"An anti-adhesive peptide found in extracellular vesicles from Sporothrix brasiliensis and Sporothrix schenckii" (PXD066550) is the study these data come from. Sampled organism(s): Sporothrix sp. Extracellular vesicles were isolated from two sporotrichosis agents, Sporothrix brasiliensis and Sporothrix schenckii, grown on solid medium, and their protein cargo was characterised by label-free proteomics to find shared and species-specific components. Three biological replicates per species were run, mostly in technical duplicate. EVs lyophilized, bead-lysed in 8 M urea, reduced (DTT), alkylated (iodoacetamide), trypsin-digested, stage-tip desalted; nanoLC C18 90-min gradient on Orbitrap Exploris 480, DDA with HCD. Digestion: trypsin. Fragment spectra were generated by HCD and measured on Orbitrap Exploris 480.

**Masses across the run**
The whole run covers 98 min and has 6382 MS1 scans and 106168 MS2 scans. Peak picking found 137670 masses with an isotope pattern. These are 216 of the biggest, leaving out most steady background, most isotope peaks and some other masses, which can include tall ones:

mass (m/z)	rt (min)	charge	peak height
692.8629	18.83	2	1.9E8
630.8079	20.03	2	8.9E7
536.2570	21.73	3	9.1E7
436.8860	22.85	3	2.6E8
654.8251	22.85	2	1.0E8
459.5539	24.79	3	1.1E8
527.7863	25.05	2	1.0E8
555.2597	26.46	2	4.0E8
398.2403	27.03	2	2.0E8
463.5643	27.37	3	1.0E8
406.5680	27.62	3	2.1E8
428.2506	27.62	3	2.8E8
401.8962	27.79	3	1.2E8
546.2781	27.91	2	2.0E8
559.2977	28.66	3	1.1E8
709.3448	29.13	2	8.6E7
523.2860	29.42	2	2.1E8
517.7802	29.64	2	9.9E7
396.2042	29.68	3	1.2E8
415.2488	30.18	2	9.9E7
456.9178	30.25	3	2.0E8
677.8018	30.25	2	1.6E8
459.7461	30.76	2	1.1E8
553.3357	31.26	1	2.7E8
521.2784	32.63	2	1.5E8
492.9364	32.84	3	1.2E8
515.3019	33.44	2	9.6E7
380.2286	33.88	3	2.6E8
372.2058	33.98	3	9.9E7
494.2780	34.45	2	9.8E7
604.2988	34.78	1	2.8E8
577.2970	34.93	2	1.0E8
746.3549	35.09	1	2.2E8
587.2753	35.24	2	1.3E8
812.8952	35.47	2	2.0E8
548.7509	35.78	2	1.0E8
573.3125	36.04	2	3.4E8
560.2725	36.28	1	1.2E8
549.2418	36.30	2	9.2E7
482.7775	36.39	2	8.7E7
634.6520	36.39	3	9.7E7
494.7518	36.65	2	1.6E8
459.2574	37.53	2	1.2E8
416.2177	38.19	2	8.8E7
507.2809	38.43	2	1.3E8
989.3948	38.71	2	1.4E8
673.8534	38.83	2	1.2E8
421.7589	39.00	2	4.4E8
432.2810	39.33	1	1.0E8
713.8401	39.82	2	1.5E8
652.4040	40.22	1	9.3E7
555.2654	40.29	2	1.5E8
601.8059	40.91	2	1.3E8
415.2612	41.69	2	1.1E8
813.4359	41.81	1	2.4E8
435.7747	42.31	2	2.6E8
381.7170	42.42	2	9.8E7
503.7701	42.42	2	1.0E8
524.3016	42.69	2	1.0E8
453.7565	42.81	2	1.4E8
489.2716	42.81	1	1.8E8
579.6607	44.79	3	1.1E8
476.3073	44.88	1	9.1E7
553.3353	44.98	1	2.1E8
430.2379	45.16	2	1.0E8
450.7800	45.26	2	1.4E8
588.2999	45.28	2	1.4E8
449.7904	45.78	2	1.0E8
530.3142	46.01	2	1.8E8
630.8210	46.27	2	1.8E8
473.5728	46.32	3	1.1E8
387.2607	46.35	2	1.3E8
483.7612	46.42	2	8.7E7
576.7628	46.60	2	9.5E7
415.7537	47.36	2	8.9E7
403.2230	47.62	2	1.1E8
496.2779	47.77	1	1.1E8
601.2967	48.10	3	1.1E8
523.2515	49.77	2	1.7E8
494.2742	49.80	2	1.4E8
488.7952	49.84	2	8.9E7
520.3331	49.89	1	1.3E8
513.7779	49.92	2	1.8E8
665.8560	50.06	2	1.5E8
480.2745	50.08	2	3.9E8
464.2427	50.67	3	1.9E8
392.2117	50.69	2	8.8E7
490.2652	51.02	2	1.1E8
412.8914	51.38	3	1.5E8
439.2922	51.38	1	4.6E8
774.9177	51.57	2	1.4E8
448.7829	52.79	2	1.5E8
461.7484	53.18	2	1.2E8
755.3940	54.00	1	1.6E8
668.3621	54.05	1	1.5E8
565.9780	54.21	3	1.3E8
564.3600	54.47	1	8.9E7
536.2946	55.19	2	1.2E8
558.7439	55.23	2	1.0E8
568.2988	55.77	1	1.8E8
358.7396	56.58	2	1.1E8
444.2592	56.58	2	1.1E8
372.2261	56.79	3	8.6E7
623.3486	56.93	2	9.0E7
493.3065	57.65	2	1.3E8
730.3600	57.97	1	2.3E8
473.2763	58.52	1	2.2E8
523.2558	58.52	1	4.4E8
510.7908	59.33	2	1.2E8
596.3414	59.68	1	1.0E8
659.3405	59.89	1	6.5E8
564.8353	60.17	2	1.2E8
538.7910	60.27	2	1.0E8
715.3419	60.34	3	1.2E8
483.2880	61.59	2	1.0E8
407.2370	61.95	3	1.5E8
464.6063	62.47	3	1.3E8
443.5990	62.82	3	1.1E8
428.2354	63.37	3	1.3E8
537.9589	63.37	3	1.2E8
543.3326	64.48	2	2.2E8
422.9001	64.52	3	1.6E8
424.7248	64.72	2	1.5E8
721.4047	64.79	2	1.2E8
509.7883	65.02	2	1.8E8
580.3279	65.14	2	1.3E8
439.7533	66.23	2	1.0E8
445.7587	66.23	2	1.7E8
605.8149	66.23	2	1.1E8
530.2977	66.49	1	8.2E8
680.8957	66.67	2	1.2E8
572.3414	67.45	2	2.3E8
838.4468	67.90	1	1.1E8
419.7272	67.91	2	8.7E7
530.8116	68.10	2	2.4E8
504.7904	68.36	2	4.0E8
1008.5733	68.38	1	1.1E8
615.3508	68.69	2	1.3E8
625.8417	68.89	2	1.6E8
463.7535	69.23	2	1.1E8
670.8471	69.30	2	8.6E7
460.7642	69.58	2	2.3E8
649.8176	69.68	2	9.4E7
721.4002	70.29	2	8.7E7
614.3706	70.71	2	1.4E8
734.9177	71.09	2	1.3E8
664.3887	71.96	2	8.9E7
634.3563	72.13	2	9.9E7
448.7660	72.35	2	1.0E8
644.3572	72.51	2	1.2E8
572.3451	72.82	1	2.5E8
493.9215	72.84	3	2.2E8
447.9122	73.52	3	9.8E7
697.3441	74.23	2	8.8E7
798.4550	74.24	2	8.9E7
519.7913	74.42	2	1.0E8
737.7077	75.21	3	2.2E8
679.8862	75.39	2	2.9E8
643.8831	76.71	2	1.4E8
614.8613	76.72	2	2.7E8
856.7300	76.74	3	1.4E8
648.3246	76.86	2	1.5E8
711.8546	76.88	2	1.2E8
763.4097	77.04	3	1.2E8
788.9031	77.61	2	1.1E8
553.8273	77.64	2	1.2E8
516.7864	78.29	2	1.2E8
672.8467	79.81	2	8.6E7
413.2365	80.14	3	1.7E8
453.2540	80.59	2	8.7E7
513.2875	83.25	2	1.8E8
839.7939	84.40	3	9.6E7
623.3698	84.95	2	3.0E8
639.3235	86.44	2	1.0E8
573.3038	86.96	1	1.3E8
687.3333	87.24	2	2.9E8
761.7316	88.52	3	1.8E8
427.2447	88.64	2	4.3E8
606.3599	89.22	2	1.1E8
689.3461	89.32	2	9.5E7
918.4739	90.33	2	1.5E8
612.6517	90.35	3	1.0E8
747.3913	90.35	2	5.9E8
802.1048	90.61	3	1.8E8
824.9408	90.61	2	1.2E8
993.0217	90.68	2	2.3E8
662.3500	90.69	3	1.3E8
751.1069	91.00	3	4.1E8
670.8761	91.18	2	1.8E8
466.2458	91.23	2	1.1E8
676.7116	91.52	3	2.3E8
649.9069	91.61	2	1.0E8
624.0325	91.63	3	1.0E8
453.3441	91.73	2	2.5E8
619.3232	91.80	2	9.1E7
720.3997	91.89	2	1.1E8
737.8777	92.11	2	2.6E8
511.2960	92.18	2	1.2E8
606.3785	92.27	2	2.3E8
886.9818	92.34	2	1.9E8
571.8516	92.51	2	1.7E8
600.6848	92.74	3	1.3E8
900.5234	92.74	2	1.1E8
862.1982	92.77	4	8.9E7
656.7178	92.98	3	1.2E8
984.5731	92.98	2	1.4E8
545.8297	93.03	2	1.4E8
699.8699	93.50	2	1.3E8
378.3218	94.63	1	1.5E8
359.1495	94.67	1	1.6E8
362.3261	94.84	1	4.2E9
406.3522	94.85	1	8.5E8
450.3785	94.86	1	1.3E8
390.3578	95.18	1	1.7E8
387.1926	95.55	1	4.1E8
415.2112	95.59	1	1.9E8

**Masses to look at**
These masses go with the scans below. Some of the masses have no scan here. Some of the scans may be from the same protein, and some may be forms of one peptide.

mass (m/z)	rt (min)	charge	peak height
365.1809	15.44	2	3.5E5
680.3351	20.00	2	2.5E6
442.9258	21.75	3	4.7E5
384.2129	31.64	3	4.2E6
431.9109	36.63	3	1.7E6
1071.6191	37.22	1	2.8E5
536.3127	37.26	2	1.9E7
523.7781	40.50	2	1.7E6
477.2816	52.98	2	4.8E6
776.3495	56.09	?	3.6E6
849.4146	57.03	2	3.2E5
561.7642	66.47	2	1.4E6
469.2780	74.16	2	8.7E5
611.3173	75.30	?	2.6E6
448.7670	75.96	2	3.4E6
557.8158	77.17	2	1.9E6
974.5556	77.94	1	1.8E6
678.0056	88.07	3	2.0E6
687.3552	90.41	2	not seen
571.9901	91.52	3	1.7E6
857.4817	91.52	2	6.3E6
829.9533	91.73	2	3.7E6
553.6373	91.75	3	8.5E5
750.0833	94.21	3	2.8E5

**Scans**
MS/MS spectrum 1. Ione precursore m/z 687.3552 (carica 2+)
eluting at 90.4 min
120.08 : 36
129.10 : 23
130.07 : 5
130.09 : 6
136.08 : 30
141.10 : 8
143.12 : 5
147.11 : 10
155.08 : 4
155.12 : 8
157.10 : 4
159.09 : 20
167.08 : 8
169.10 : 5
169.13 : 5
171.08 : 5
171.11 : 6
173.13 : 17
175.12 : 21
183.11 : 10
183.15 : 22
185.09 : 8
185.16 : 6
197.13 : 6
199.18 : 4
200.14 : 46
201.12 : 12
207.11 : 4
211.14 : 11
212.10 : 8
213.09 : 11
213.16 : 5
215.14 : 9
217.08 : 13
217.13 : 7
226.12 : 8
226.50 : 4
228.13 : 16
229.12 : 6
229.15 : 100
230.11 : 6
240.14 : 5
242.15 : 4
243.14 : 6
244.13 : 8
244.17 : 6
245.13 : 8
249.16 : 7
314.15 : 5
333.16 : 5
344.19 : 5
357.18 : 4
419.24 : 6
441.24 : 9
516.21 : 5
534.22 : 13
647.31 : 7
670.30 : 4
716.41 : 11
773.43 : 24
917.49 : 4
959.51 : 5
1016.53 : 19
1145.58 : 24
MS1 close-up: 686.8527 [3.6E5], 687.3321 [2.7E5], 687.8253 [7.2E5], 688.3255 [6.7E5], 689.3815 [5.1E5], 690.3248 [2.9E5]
What each peak is: y1 +R = 175.12; y3 +PF = 419.24; y6 +PLS = 716.41; y7 +G = 773.43; y8 +W = 959.51; y9 +G = 1016.53; y10 +E = 1145.58; b2 +NI = 228.13; b3 +E = 357.18; a2 = 200.14; immonium F = 120.08; immonium W = 159.09
ID: NIEGWGPLSPFR as its M+1 isotope (prob. 0.99)

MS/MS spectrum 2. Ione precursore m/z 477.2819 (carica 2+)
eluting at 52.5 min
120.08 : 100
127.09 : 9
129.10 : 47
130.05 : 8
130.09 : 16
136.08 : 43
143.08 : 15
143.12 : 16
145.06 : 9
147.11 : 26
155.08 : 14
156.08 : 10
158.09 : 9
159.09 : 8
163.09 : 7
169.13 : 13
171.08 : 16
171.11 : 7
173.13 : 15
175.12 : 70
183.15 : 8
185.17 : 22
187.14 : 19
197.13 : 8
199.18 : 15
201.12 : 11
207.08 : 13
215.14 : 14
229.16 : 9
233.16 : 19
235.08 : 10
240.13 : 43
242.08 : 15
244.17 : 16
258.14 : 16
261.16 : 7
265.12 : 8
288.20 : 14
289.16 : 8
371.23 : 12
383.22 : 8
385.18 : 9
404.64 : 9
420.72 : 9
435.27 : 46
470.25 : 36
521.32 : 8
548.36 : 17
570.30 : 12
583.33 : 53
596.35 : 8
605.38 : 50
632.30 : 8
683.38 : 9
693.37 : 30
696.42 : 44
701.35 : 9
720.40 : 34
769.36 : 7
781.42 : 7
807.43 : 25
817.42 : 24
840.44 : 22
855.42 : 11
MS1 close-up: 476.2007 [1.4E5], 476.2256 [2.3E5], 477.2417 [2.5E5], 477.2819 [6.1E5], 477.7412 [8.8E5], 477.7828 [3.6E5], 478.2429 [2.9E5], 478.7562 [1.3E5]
What each peak is: y1 +R = 175.12; y3 +AH = 383.22; y5 +TV = 583.33; y6 +I = 696.42; b1 +(+43.01)-T = 145.06; b2 +I = 258.14; b3 +I = 371.23; y1-NH3 = 158.09; b2-H2O = 240.13
ID: (+43.01)-TIITVAHR (prob. 0.90)

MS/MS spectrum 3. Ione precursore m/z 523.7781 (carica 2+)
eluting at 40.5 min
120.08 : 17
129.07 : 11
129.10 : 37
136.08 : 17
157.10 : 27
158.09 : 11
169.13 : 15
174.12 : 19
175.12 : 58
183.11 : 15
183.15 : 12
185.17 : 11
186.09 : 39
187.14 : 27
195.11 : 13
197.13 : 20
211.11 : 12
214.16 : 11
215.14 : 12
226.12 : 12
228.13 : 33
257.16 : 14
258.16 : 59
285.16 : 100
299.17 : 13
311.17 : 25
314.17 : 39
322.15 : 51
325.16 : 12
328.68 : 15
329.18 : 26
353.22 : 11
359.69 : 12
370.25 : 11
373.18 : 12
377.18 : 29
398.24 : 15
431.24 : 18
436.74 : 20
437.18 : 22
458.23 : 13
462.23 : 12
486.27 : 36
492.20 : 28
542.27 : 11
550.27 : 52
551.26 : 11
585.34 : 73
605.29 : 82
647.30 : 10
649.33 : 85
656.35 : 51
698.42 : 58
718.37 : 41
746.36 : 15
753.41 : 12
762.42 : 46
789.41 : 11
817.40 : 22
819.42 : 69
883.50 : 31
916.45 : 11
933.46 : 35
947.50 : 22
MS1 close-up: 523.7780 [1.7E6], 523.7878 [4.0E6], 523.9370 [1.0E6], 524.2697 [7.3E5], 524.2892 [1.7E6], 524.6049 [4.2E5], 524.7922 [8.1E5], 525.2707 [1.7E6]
What each peak is: y1 +R = 175.12; y4 +DSD = 492.20; y5 +L = 605.29; y6 +I = 718.37; y6^2 = 359.69; y7 +T = 819.42; y8 +N = 933.46; b2 +IN = 228.13; b3 +T = 329.18; y1-NH3 = 158.09; y8-H2O^2 = 458.23; b2-NH3 = 211.11; b3-H2O = 311.17
ID: INTILDSDR (prob. 0.99)

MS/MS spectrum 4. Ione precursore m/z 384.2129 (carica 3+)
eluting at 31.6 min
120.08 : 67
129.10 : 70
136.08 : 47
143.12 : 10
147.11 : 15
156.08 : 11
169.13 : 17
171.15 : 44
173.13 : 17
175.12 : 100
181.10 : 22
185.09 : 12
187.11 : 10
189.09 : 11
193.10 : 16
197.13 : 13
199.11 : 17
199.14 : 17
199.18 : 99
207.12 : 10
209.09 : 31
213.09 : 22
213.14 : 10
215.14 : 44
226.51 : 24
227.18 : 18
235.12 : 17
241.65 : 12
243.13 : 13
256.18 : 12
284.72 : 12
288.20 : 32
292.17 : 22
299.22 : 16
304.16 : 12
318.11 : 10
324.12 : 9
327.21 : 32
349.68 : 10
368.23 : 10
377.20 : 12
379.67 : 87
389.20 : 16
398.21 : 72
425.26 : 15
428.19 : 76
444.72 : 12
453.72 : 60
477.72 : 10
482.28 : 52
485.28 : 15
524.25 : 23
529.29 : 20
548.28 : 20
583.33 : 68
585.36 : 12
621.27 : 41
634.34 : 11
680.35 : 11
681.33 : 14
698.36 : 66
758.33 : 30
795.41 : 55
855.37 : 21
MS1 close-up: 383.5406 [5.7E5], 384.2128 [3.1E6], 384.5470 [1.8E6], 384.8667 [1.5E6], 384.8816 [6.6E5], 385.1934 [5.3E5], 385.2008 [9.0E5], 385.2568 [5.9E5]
What each peak is: y1 +R = 175.12; y2 +I = 288.20; y3 +H = 425.26; y3^2 = 213.14; y4 +G = 482.28; y4^2 = 241.65; y5 +T = 583.33; y5^2 = 292.17; y6 +D = 698.36; y6^2 = 349.68; y7 +P = 795.41; y7^2 = 398.21; b2 +II = 227.18; y6-H2O = 680.35; y6-NH3 = 681.33; y7-H2O^2 = 389.20; y8-H2O^2 = 453.72; a2 = 199.18; internal PD-CO = 185.09; internal PD = 213.09; internal IE-CO = 215.14; internal IE = 243.13
ID: IIEPDTGHIR (prob. 0.99)

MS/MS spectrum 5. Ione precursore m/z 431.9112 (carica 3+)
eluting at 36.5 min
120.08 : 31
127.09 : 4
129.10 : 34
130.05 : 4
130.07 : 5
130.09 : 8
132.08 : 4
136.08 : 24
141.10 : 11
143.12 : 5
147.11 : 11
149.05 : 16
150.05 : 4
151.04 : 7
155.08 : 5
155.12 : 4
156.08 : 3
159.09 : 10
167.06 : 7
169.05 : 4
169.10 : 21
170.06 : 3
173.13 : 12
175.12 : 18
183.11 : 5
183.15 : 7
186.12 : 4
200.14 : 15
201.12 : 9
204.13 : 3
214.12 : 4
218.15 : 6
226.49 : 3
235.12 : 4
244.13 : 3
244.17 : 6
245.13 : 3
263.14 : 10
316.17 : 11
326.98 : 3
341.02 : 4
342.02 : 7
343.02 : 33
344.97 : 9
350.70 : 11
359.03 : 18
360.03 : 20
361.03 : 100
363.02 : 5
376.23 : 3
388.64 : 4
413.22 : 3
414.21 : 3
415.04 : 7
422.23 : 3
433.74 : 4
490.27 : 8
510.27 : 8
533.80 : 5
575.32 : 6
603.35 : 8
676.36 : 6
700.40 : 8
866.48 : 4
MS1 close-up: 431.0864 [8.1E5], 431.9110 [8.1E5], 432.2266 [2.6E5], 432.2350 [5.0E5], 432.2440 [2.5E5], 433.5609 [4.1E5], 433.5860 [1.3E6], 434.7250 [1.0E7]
What each peak is: y1 +K = 147.11; y3 +HE = 413.22; y4 +P = 510.27; y6^2 +IK = 376.23; y7 +D = 866.48; y7^2 = 433.74; b2 +NV = 214.12; y1-H2O = 129.10; y1-NH3 = 130.09; a2 = 186.12
ID: NVTLDIKPHEK (prob. 0.90)

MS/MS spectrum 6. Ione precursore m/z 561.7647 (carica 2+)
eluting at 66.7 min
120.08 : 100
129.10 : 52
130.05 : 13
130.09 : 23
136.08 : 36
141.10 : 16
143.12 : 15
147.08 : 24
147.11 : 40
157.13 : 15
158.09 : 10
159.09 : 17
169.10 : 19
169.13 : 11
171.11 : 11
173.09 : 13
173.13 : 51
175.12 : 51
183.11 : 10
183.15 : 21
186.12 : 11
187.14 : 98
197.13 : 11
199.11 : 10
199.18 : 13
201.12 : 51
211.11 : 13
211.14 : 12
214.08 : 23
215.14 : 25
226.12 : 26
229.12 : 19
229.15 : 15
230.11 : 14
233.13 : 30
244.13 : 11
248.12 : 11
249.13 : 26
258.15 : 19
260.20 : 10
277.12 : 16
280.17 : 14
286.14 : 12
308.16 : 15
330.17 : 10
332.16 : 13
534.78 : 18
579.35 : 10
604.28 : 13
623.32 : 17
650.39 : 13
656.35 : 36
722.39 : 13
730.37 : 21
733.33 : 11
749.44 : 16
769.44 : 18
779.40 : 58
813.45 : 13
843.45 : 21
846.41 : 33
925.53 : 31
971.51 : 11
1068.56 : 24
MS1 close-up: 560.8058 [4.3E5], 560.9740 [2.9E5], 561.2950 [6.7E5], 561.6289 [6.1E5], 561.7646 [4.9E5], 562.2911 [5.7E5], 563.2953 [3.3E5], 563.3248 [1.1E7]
What each peak is: y1 +R = 175.12; y4 +NEW = 604.28; y5 +E = 733.33; y6 +L = 846.41; b2 +FE = 277.12; y1-NH3 = 158.09; a2 = 249.13; immonium F = 120.08; immonium W = 159.09
ID: FELENEWR (prob. 0.98)

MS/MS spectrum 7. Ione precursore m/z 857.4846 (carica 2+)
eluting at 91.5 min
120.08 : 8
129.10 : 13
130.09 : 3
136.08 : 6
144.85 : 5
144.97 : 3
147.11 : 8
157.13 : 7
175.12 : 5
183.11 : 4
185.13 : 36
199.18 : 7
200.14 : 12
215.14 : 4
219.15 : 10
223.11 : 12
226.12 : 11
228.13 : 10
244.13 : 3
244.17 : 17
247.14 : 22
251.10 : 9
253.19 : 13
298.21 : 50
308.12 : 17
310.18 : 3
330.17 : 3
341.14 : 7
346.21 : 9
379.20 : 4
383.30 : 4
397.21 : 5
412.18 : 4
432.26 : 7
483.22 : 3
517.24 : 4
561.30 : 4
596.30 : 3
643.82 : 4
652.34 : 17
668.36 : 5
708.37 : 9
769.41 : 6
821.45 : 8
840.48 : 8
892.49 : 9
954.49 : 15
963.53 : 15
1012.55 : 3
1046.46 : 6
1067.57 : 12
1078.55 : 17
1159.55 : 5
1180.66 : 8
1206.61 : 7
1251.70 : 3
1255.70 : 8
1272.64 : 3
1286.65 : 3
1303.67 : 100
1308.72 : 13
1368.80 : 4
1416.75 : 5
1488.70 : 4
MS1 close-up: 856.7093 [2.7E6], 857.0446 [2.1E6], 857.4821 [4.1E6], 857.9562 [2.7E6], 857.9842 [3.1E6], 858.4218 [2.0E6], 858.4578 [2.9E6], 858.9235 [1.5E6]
What each peak is: y1 +R = 175.12; y4 +GTV = 432.26; y5 +E = 561.30; y6 +F = 708.37; y7 +L = 821.45; y8 +A = 892.49; y9 +A = 963.53; y10 +D = 1078.55; y11 +Q = 1206.61; y12 +P = 1303.67; y12^2 = 652.34; y13 +I = 1416.75; b2 +LA = 185.13; b3 +I = 298.21; y12-NH3 = 1286.65; y12-NH3^2 = 643.82; a2 = 157.13; internal PQ = 226.12; internal PQD = 341.14; internal PQDA = 412.18; internal PQDAA = 483.22; internal PQDAAL = 596.30; immonium F = 120.08
ID: LAIIPQDAALFEGTVR (prob. 0.99)
Looks chimeric with: SYGVGALINATGTLSYK/2 at m/z 857.96, with y1 = 147.11; b2 = 251.10; b3 = 308.12; y2 = 310.18; y3 = 397.21; y6 = 668.36; y7 = 769.41; y9 = 954.49; y10 = 1067.57; y11 = 1180.66; y12 = 1251.70; y13 = 1308.72

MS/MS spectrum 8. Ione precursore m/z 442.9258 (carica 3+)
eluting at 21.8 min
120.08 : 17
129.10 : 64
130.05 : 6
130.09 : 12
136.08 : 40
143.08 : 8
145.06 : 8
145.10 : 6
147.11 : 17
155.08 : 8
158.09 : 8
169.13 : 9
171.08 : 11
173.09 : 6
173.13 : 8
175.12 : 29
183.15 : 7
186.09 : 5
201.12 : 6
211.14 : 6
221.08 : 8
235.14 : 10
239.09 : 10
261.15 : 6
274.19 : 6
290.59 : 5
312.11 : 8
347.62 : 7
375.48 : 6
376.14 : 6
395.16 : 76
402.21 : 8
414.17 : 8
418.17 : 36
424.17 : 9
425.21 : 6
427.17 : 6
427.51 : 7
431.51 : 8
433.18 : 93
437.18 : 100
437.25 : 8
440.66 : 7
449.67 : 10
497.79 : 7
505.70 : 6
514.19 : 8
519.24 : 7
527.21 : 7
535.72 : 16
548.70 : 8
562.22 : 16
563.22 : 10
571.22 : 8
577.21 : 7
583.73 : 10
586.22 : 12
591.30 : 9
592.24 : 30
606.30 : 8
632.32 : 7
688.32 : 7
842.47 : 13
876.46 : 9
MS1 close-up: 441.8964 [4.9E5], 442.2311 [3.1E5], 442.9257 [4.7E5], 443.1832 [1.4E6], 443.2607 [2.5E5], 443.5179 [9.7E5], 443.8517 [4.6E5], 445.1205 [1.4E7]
What each peak is: y1 +K = 147.11; y3 +GG = 261.15; y5 +EE = 519.24; y6 +I = 632.32; y8 +PL = 842.47; y1-H2O = 129.10; y1-NH3 = 130.09; parent-NH3^3 = 437.25
ID: KEVKPLIEEGGK (prob. 0.75)

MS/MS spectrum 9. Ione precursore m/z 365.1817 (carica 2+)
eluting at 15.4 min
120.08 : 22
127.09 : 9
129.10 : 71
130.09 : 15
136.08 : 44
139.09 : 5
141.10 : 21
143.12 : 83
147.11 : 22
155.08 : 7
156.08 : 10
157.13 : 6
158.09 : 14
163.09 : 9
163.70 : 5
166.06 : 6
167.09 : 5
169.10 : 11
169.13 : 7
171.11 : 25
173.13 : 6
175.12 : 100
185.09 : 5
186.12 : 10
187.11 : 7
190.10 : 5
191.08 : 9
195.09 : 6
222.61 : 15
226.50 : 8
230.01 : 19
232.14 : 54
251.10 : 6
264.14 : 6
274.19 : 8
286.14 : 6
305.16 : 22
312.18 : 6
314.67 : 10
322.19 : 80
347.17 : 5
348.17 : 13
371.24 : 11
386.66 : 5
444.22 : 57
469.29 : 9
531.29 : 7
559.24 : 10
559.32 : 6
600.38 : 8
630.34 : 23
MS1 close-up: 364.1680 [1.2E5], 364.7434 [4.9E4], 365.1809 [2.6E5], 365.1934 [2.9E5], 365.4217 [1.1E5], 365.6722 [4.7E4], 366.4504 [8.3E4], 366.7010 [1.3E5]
What each peak is: y1 +R = 175.12; y2 +G = 232.14; y3 +D = 347.17; y4 +P = 444.22; y4^2 = 222.61; y5 +D = 559.24; b2 +GL = 171.11; b3 +D = 286.14; y1-NH3 = 158.09; a2 = 143.12
ID: GLDPDGR (prob. 0.70)

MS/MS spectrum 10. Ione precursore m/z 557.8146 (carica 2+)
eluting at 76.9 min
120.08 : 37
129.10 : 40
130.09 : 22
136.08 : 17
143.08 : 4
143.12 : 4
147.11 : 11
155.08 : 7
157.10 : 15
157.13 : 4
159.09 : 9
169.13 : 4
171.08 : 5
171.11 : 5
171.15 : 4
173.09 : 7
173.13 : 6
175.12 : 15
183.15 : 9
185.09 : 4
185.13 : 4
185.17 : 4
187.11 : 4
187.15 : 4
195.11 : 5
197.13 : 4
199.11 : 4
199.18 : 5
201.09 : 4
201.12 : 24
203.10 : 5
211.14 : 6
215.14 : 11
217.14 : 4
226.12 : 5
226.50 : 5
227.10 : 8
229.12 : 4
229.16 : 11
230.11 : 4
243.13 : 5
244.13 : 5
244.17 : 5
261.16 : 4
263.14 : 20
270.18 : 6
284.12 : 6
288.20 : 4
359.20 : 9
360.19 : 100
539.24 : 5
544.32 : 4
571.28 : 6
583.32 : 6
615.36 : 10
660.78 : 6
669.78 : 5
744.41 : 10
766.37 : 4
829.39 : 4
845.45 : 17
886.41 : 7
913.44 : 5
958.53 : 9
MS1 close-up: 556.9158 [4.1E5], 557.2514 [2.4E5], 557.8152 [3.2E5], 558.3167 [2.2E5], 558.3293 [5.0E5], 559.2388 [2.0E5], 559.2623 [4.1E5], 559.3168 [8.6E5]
What each peak is: y1 +R = 175.12; y5 = 544.32; y6 +A = 615.36; y7 +E = 744.41; y8 +T = 845.45; y9 +L = 958.53; b1 +(+43.01)-I = 157.10; b2 +L = 270.18; a1 = 129.10
ID: (+43.01)-ILTEANGVVR (prob. 0.90)

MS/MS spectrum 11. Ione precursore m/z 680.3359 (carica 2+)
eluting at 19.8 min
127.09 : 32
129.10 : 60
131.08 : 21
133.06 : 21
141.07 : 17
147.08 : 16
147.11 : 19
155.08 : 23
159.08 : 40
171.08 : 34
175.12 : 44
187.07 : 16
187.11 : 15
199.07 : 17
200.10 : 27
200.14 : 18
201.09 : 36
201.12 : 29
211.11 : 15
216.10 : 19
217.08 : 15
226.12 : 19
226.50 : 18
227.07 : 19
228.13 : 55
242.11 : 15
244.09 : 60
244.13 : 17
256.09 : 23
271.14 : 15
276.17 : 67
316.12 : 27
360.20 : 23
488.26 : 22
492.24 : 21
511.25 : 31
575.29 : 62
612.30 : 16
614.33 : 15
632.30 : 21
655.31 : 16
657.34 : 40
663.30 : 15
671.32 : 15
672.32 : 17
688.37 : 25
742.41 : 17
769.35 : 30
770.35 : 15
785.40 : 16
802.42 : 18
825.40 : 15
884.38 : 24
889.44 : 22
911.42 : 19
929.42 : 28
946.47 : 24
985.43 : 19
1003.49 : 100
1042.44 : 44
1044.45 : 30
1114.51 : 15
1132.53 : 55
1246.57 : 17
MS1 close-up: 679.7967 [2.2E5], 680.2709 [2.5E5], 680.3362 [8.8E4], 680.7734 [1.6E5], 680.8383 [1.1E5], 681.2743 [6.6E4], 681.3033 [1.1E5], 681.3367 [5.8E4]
What each peak is: y1 +R = 175.12; y3 +GQ = 360.20; y4 +Q = 488.26; y5 +S = 575.29; y6 +L = 688.37; y7 +N = 802.42; y9 +GS = 946.47; y10 +G = 1003.49; y11 +E = 1132.53; y12 +N = 1246.57; b2 +IN = 228.13; y7-NH3 = 785.40; b2-NH3 = 211.11; a2 = 200.14; internal EGG = 244.09
ID: INEGGSNLSQGQR (prob. 0.99)

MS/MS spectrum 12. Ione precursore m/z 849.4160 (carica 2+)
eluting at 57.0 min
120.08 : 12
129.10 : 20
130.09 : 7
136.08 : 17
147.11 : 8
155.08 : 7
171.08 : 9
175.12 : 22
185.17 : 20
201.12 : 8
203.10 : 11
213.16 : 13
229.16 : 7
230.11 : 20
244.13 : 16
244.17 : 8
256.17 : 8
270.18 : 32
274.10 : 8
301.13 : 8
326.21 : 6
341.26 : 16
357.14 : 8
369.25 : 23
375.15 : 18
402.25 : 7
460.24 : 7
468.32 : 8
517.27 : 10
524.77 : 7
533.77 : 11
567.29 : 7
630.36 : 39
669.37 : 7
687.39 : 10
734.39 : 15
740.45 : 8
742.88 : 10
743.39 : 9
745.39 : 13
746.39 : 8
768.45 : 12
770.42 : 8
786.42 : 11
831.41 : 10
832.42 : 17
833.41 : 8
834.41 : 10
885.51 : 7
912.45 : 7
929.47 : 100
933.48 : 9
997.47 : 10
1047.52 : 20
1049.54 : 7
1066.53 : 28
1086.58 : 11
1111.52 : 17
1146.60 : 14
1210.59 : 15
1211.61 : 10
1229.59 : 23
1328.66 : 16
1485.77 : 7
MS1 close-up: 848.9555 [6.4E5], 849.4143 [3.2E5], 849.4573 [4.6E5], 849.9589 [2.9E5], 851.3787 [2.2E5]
What each peak is: y1 +R = 175.12; y3 +VQ = 402.25; y4 +D = 517.27; y6 +AV = 687.39; y7 +M(+15.99) = 834.41; y8 +Y = 997.47; y9 +N = 1111.52; y10 +V = 1210.59; b2 +TT = 203.10; b4 +GD = 375.15; y6-H2O = 669.37; y7-CH4SO = 770.42; y8-CH4SO = 933.48; y9-CH4SO = 1047.52; b4-H2O = 357.14; immonium Y = 136.08
ID: TTGDIVNYM(+15.99)AVDVQR (prob. 0.99)

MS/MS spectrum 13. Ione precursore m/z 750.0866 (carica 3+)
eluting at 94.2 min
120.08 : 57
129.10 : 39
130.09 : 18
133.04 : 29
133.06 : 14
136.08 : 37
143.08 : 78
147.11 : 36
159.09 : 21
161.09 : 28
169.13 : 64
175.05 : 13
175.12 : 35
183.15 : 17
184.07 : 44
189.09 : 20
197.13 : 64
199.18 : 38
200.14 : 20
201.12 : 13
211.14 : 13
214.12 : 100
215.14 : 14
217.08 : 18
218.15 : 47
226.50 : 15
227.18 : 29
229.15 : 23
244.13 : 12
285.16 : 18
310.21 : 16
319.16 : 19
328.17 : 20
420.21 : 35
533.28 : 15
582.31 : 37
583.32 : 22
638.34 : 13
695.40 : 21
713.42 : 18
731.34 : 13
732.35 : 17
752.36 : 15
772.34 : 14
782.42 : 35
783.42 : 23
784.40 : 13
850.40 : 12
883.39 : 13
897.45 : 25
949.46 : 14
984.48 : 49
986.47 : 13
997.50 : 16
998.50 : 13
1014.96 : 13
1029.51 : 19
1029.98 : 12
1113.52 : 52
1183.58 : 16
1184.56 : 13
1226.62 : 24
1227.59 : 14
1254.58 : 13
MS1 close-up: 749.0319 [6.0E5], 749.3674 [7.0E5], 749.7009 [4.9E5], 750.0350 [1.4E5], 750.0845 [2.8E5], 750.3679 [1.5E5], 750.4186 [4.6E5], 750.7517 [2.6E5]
What each peak is: no ion series assigned
ID: unidentified

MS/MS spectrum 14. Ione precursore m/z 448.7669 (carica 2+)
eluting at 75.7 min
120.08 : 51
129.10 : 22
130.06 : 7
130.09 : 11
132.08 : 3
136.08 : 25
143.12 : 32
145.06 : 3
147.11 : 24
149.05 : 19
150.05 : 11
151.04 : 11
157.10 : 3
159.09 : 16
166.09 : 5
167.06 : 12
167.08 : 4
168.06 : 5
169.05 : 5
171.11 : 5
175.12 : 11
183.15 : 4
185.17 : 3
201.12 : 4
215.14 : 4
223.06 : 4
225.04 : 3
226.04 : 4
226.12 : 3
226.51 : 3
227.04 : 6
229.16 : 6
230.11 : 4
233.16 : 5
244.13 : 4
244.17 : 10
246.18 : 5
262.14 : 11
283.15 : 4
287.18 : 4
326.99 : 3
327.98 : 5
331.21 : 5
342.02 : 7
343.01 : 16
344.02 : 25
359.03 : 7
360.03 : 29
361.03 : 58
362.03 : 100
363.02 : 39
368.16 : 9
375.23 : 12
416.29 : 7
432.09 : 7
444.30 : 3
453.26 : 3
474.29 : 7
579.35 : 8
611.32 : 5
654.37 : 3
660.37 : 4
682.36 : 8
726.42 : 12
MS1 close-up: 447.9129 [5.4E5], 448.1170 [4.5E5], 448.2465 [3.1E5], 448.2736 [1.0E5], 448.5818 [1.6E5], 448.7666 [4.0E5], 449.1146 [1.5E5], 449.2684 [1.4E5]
What each peak is: y1 +K = 147.11; y2 +V = 246.18; y4 +GL = 416.29; y5 +Y = 579.35; y6 +F = 726.42; b2 +GL = 171.11; y1-H2O = 129.10; y1-NH3 = 130.09; y2-NH3 = 229.16; a2 = 143.12; internal FYG = 368.16; immonium F = 120.08; immonium Y = 136.08
ID: GLFYGLVK (prob. 0.80)

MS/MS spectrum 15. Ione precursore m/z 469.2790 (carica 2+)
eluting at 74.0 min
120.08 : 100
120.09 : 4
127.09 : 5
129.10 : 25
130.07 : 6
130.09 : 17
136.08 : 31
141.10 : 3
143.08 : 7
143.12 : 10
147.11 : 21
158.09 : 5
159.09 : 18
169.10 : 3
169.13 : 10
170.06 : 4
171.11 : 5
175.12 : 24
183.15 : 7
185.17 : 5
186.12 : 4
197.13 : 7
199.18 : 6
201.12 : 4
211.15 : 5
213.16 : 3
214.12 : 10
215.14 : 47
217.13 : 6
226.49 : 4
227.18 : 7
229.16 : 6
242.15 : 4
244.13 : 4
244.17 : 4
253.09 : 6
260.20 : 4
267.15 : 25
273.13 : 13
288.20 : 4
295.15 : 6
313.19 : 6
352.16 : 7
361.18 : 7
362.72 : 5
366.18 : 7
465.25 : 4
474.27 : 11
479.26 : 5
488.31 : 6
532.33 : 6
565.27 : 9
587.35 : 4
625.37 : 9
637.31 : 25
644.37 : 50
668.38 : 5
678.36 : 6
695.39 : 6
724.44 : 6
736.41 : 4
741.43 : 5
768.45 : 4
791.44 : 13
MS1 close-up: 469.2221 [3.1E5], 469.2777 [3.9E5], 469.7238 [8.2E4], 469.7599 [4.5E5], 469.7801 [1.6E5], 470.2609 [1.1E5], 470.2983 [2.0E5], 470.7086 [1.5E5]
What each peak is: y1 +K = 147.11; y2 +I = 260.20; y4 +DL = 488.31; y5 +H = 625.37; y6 +V = 724.44; y6^2 = 362.72; b2 +(+43.01)-GL = 214.12; b3 +V = 313.19; b5 +HD = 565.27; b6 +L = 678.36; b7 +I = 791.44; y1-H2O = 129.10; y1-NH3 = 130.09; a2 = 186.12
ID: (+43.01)-GLVHDLIK (prob. 0.70)

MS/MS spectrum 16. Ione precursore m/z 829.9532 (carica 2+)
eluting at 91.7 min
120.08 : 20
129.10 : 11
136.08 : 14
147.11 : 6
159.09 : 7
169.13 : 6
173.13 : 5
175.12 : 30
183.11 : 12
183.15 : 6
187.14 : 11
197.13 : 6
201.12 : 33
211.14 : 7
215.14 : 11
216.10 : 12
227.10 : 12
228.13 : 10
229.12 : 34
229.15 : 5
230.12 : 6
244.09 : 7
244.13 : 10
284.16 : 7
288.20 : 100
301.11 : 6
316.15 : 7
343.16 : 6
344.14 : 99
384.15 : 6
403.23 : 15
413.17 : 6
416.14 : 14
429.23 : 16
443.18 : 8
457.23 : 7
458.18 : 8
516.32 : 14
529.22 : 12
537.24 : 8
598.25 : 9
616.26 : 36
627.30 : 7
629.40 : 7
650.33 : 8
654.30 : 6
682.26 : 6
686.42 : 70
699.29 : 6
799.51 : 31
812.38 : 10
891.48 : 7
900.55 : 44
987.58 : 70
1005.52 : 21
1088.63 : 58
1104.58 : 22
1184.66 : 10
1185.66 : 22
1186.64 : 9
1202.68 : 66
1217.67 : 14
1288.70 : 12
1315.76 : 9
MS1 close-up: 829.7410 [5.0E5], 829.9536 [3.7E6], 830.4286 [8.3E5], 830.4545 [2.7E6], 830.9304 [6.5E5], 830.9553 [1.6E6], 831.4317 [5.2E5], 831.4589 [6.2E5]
What each peak is: y1 +R = 175.12; y2 +L = 288.20; y3 +D = 403.23; y4 +L = 516.32; y5 +L = 629.40; y6 +G = 686.42; y7 +I = 799.51; y8 +T = 900.55; y9 +S = 987.58; y10 +T = 1088.63; y11 +N = 1202.68; y12 +L = 1315.76; b2 +ID = 229.12; b3 +D = 344.14; b4 +L = 457.23; y11-H2O = 1184.66; y11-NH3 = 1185.66; b6-H2O = 654.30; a2 = 201.12; a3 = 316.15; a4 = 429.23; internal TI-CO = 187.14; internal TI-H2O = 197.13; internal TI = 215.14; internal NT = 216.10; internal LN = 228.13; internal DLN = 343.16
ID: IDDLNTSTIGLLDLR (prob. 0.99)

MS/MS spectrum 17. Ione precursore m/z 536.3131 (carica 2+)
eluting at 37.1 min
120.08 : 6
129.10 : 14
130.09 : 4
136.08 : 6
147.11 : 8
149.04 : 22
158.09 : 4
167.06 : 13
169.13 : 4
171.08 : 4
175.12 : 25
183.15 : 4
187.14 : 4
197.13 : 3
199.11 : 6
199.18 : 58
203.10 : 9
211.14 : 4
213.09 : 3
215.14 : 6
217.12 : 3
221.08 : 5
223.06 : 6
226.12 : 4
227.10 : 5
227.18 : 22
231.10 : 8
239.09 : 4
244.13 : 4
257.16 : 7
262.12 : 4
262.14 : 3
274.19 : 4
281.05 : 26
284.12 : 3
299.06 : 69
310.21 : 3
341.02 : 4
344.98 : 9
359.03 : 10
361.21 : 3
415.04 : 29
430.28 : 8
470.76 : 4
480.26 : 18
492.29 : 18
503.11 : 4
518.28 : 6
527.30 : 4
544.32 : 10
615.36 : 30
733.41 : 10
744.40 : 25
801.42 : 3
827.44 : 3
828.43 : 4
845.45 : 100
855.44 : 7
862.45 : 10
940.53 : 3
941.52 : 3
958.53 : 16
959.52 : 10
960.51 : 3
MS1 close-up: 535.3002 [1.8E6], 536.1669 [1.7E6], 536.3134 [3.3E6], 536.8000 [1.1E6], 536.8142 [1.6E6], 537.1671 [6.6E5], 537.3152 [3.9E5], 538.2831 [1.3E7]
Compared with scan 10, the neutral mass is about 43.00 Da lighter. Shared peaks include that scan's y1, y5, y6, y7, y8 and y9. Moved by the same mass: that scan's b2 to 227.18.
What each peak is: y1 +R = 175.12; y2 +V = 274.19; y4 +GV = 430.28; y5 +N = 544.32; y6 +A = 615.36; y7 +E = 744.40; y8 +T = 845.45; y9 +L = 958.53; b2 +IL = 227.18; y1-NH3 = 158.09; y2-NH3 = 257.16; y8-H2O = 827.44; y8-NH3 = 828.43; y9-H2O = 940.53; y9-H2O^2 = 470.76; b3-H2O = 310.21; a2 = 199.18; parent-H2O^2 = 527.30; internal LT-CO = 187.14; internal LT-H2O = 197.13; internal TE-CO = 203.10; internal TE-H2O = 213.09; internal LT = 215.14; internal TE = 231.10
ID: ILTEANGVVR (prob. 0.99)

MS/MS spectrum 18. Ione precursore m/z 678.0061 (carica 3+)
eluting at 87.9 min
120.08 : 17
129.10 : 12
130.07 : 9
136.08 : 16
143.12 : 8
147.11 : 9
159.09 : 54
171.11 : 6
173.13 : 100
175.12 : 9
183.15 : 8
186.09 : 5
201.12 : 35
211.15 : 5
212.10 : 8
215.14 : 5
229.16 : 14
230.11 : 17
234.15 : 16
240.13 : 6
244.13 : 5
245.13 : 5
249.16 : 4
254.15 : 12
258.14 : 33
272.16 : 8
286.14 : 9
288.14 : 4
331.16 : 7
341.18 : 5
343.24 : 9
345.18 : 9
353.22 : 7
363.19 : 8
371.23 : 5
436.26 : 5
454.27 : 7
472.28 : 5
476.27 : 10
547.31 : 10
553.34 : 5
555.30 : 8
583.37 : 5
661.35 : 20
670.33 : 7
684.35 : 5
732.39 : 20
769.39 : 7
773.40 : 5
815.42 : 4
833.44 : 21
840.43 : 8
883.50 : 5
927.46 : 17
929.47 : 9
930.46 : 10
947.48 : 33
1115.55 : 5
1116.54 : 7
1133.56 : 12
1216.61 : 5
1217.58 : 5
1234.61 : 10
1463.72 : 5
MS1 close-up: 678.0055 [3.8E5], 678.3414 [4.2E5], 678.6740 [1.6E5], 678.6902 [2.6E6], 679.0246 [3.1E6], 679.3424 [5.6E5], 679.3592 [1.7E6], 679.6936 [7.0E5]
What each peak is: y1 +R = 175.12; y5 = 555.30; y6 +D = 670.33; y7 +V = 769.39; y8 +A = 840.43; y9 +S = 927.46; b3 +ADV = 286.14; a3 = 258.14; immonium Y = 136.08
ID: ADVYLLDDSLSAVDSHVGR (prob. 0.90)

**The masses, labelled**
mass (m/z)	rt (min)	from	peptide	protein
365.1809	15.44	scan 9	GLDPDGR (uncertain)	DUF6987 domain-containing protein (A0ABP0CXA3), if the peptide is right
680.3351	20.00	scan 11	INEGGSNLSQGQR	YCF1
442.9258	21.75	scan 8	KEVKPLIEEGGK (uncertain)	DUF6987 domain-containing protein (A0ABP0CXA3), if the peptide is right
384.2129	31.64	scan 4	IIEPDTGHIR	YCF1
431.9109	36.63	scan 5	NVTLDIKPHEK	YCF1
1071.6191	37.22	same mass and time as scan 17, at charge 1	ILTEANGVVR	DUF6987 domain-containing protein (A0ABP0CXA3)
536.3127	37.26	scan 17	ILTEANGVVR	DUF6987 domain-containing protein (A0ABP0CXA3)
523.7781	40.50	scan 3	INTILDSDR	YCF1
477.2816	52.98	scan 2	(+43.01)-TIITVAHR	YCF1
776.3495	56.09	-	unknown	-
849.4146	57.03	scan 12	TTGDIVNYM(+15.99)AVDVQR	YCF1
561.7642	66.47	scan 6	FELENEWR	YCF1
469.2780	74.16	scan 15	(+43.01)-GLVHDLIK (uncertain)	YCF1, if the peptide is right
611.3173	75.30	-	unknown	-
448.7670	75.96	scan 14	GLFYGLVK (uncertain)	a variant or close relative of YCF1, if the peptide is right
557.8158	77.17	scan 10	(+43.01)-ILTEANGVVR	DUF6987 domain-containing protein (A0ABP0CXA3)
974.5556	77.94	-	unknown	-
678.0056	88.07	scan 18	ADVYLLDDSLSAVDSHVGR	YCF1
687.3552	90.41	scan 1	NIEGWGPLSPFR as its M+1 isotope	YCF1
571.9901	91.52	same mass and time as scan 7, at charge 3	LAIIPQDAALFEGTVR	YCF1
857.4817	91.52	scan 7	LAIIPQDAALFEGTVR	YCF1
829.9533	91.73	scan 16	IDDLNTSTIGLLDLR	YCF1
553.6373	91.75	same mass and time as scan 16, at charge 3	IDDLNTSTIGLLDLR	YCF1
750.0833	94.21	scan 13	unknown	-

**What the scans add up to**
- Scans 1, 2, 3, 4, 5, 6, 7, 11, 12, 16 and 18: 11 peptides of ATP-binding cassette glutathione S-conjugate transporter ycf1 (YCF1, A0ABP0DBH3, Sporothrix epigloea). These scans cover residues 52-63, 416-430, 784-802, 1196-1203, 1337-1347, 1368-1392, 1395-1410, 1448-1460 and 1506-1522 of its 1558 residues. Scans 14 and 15 may belong here too.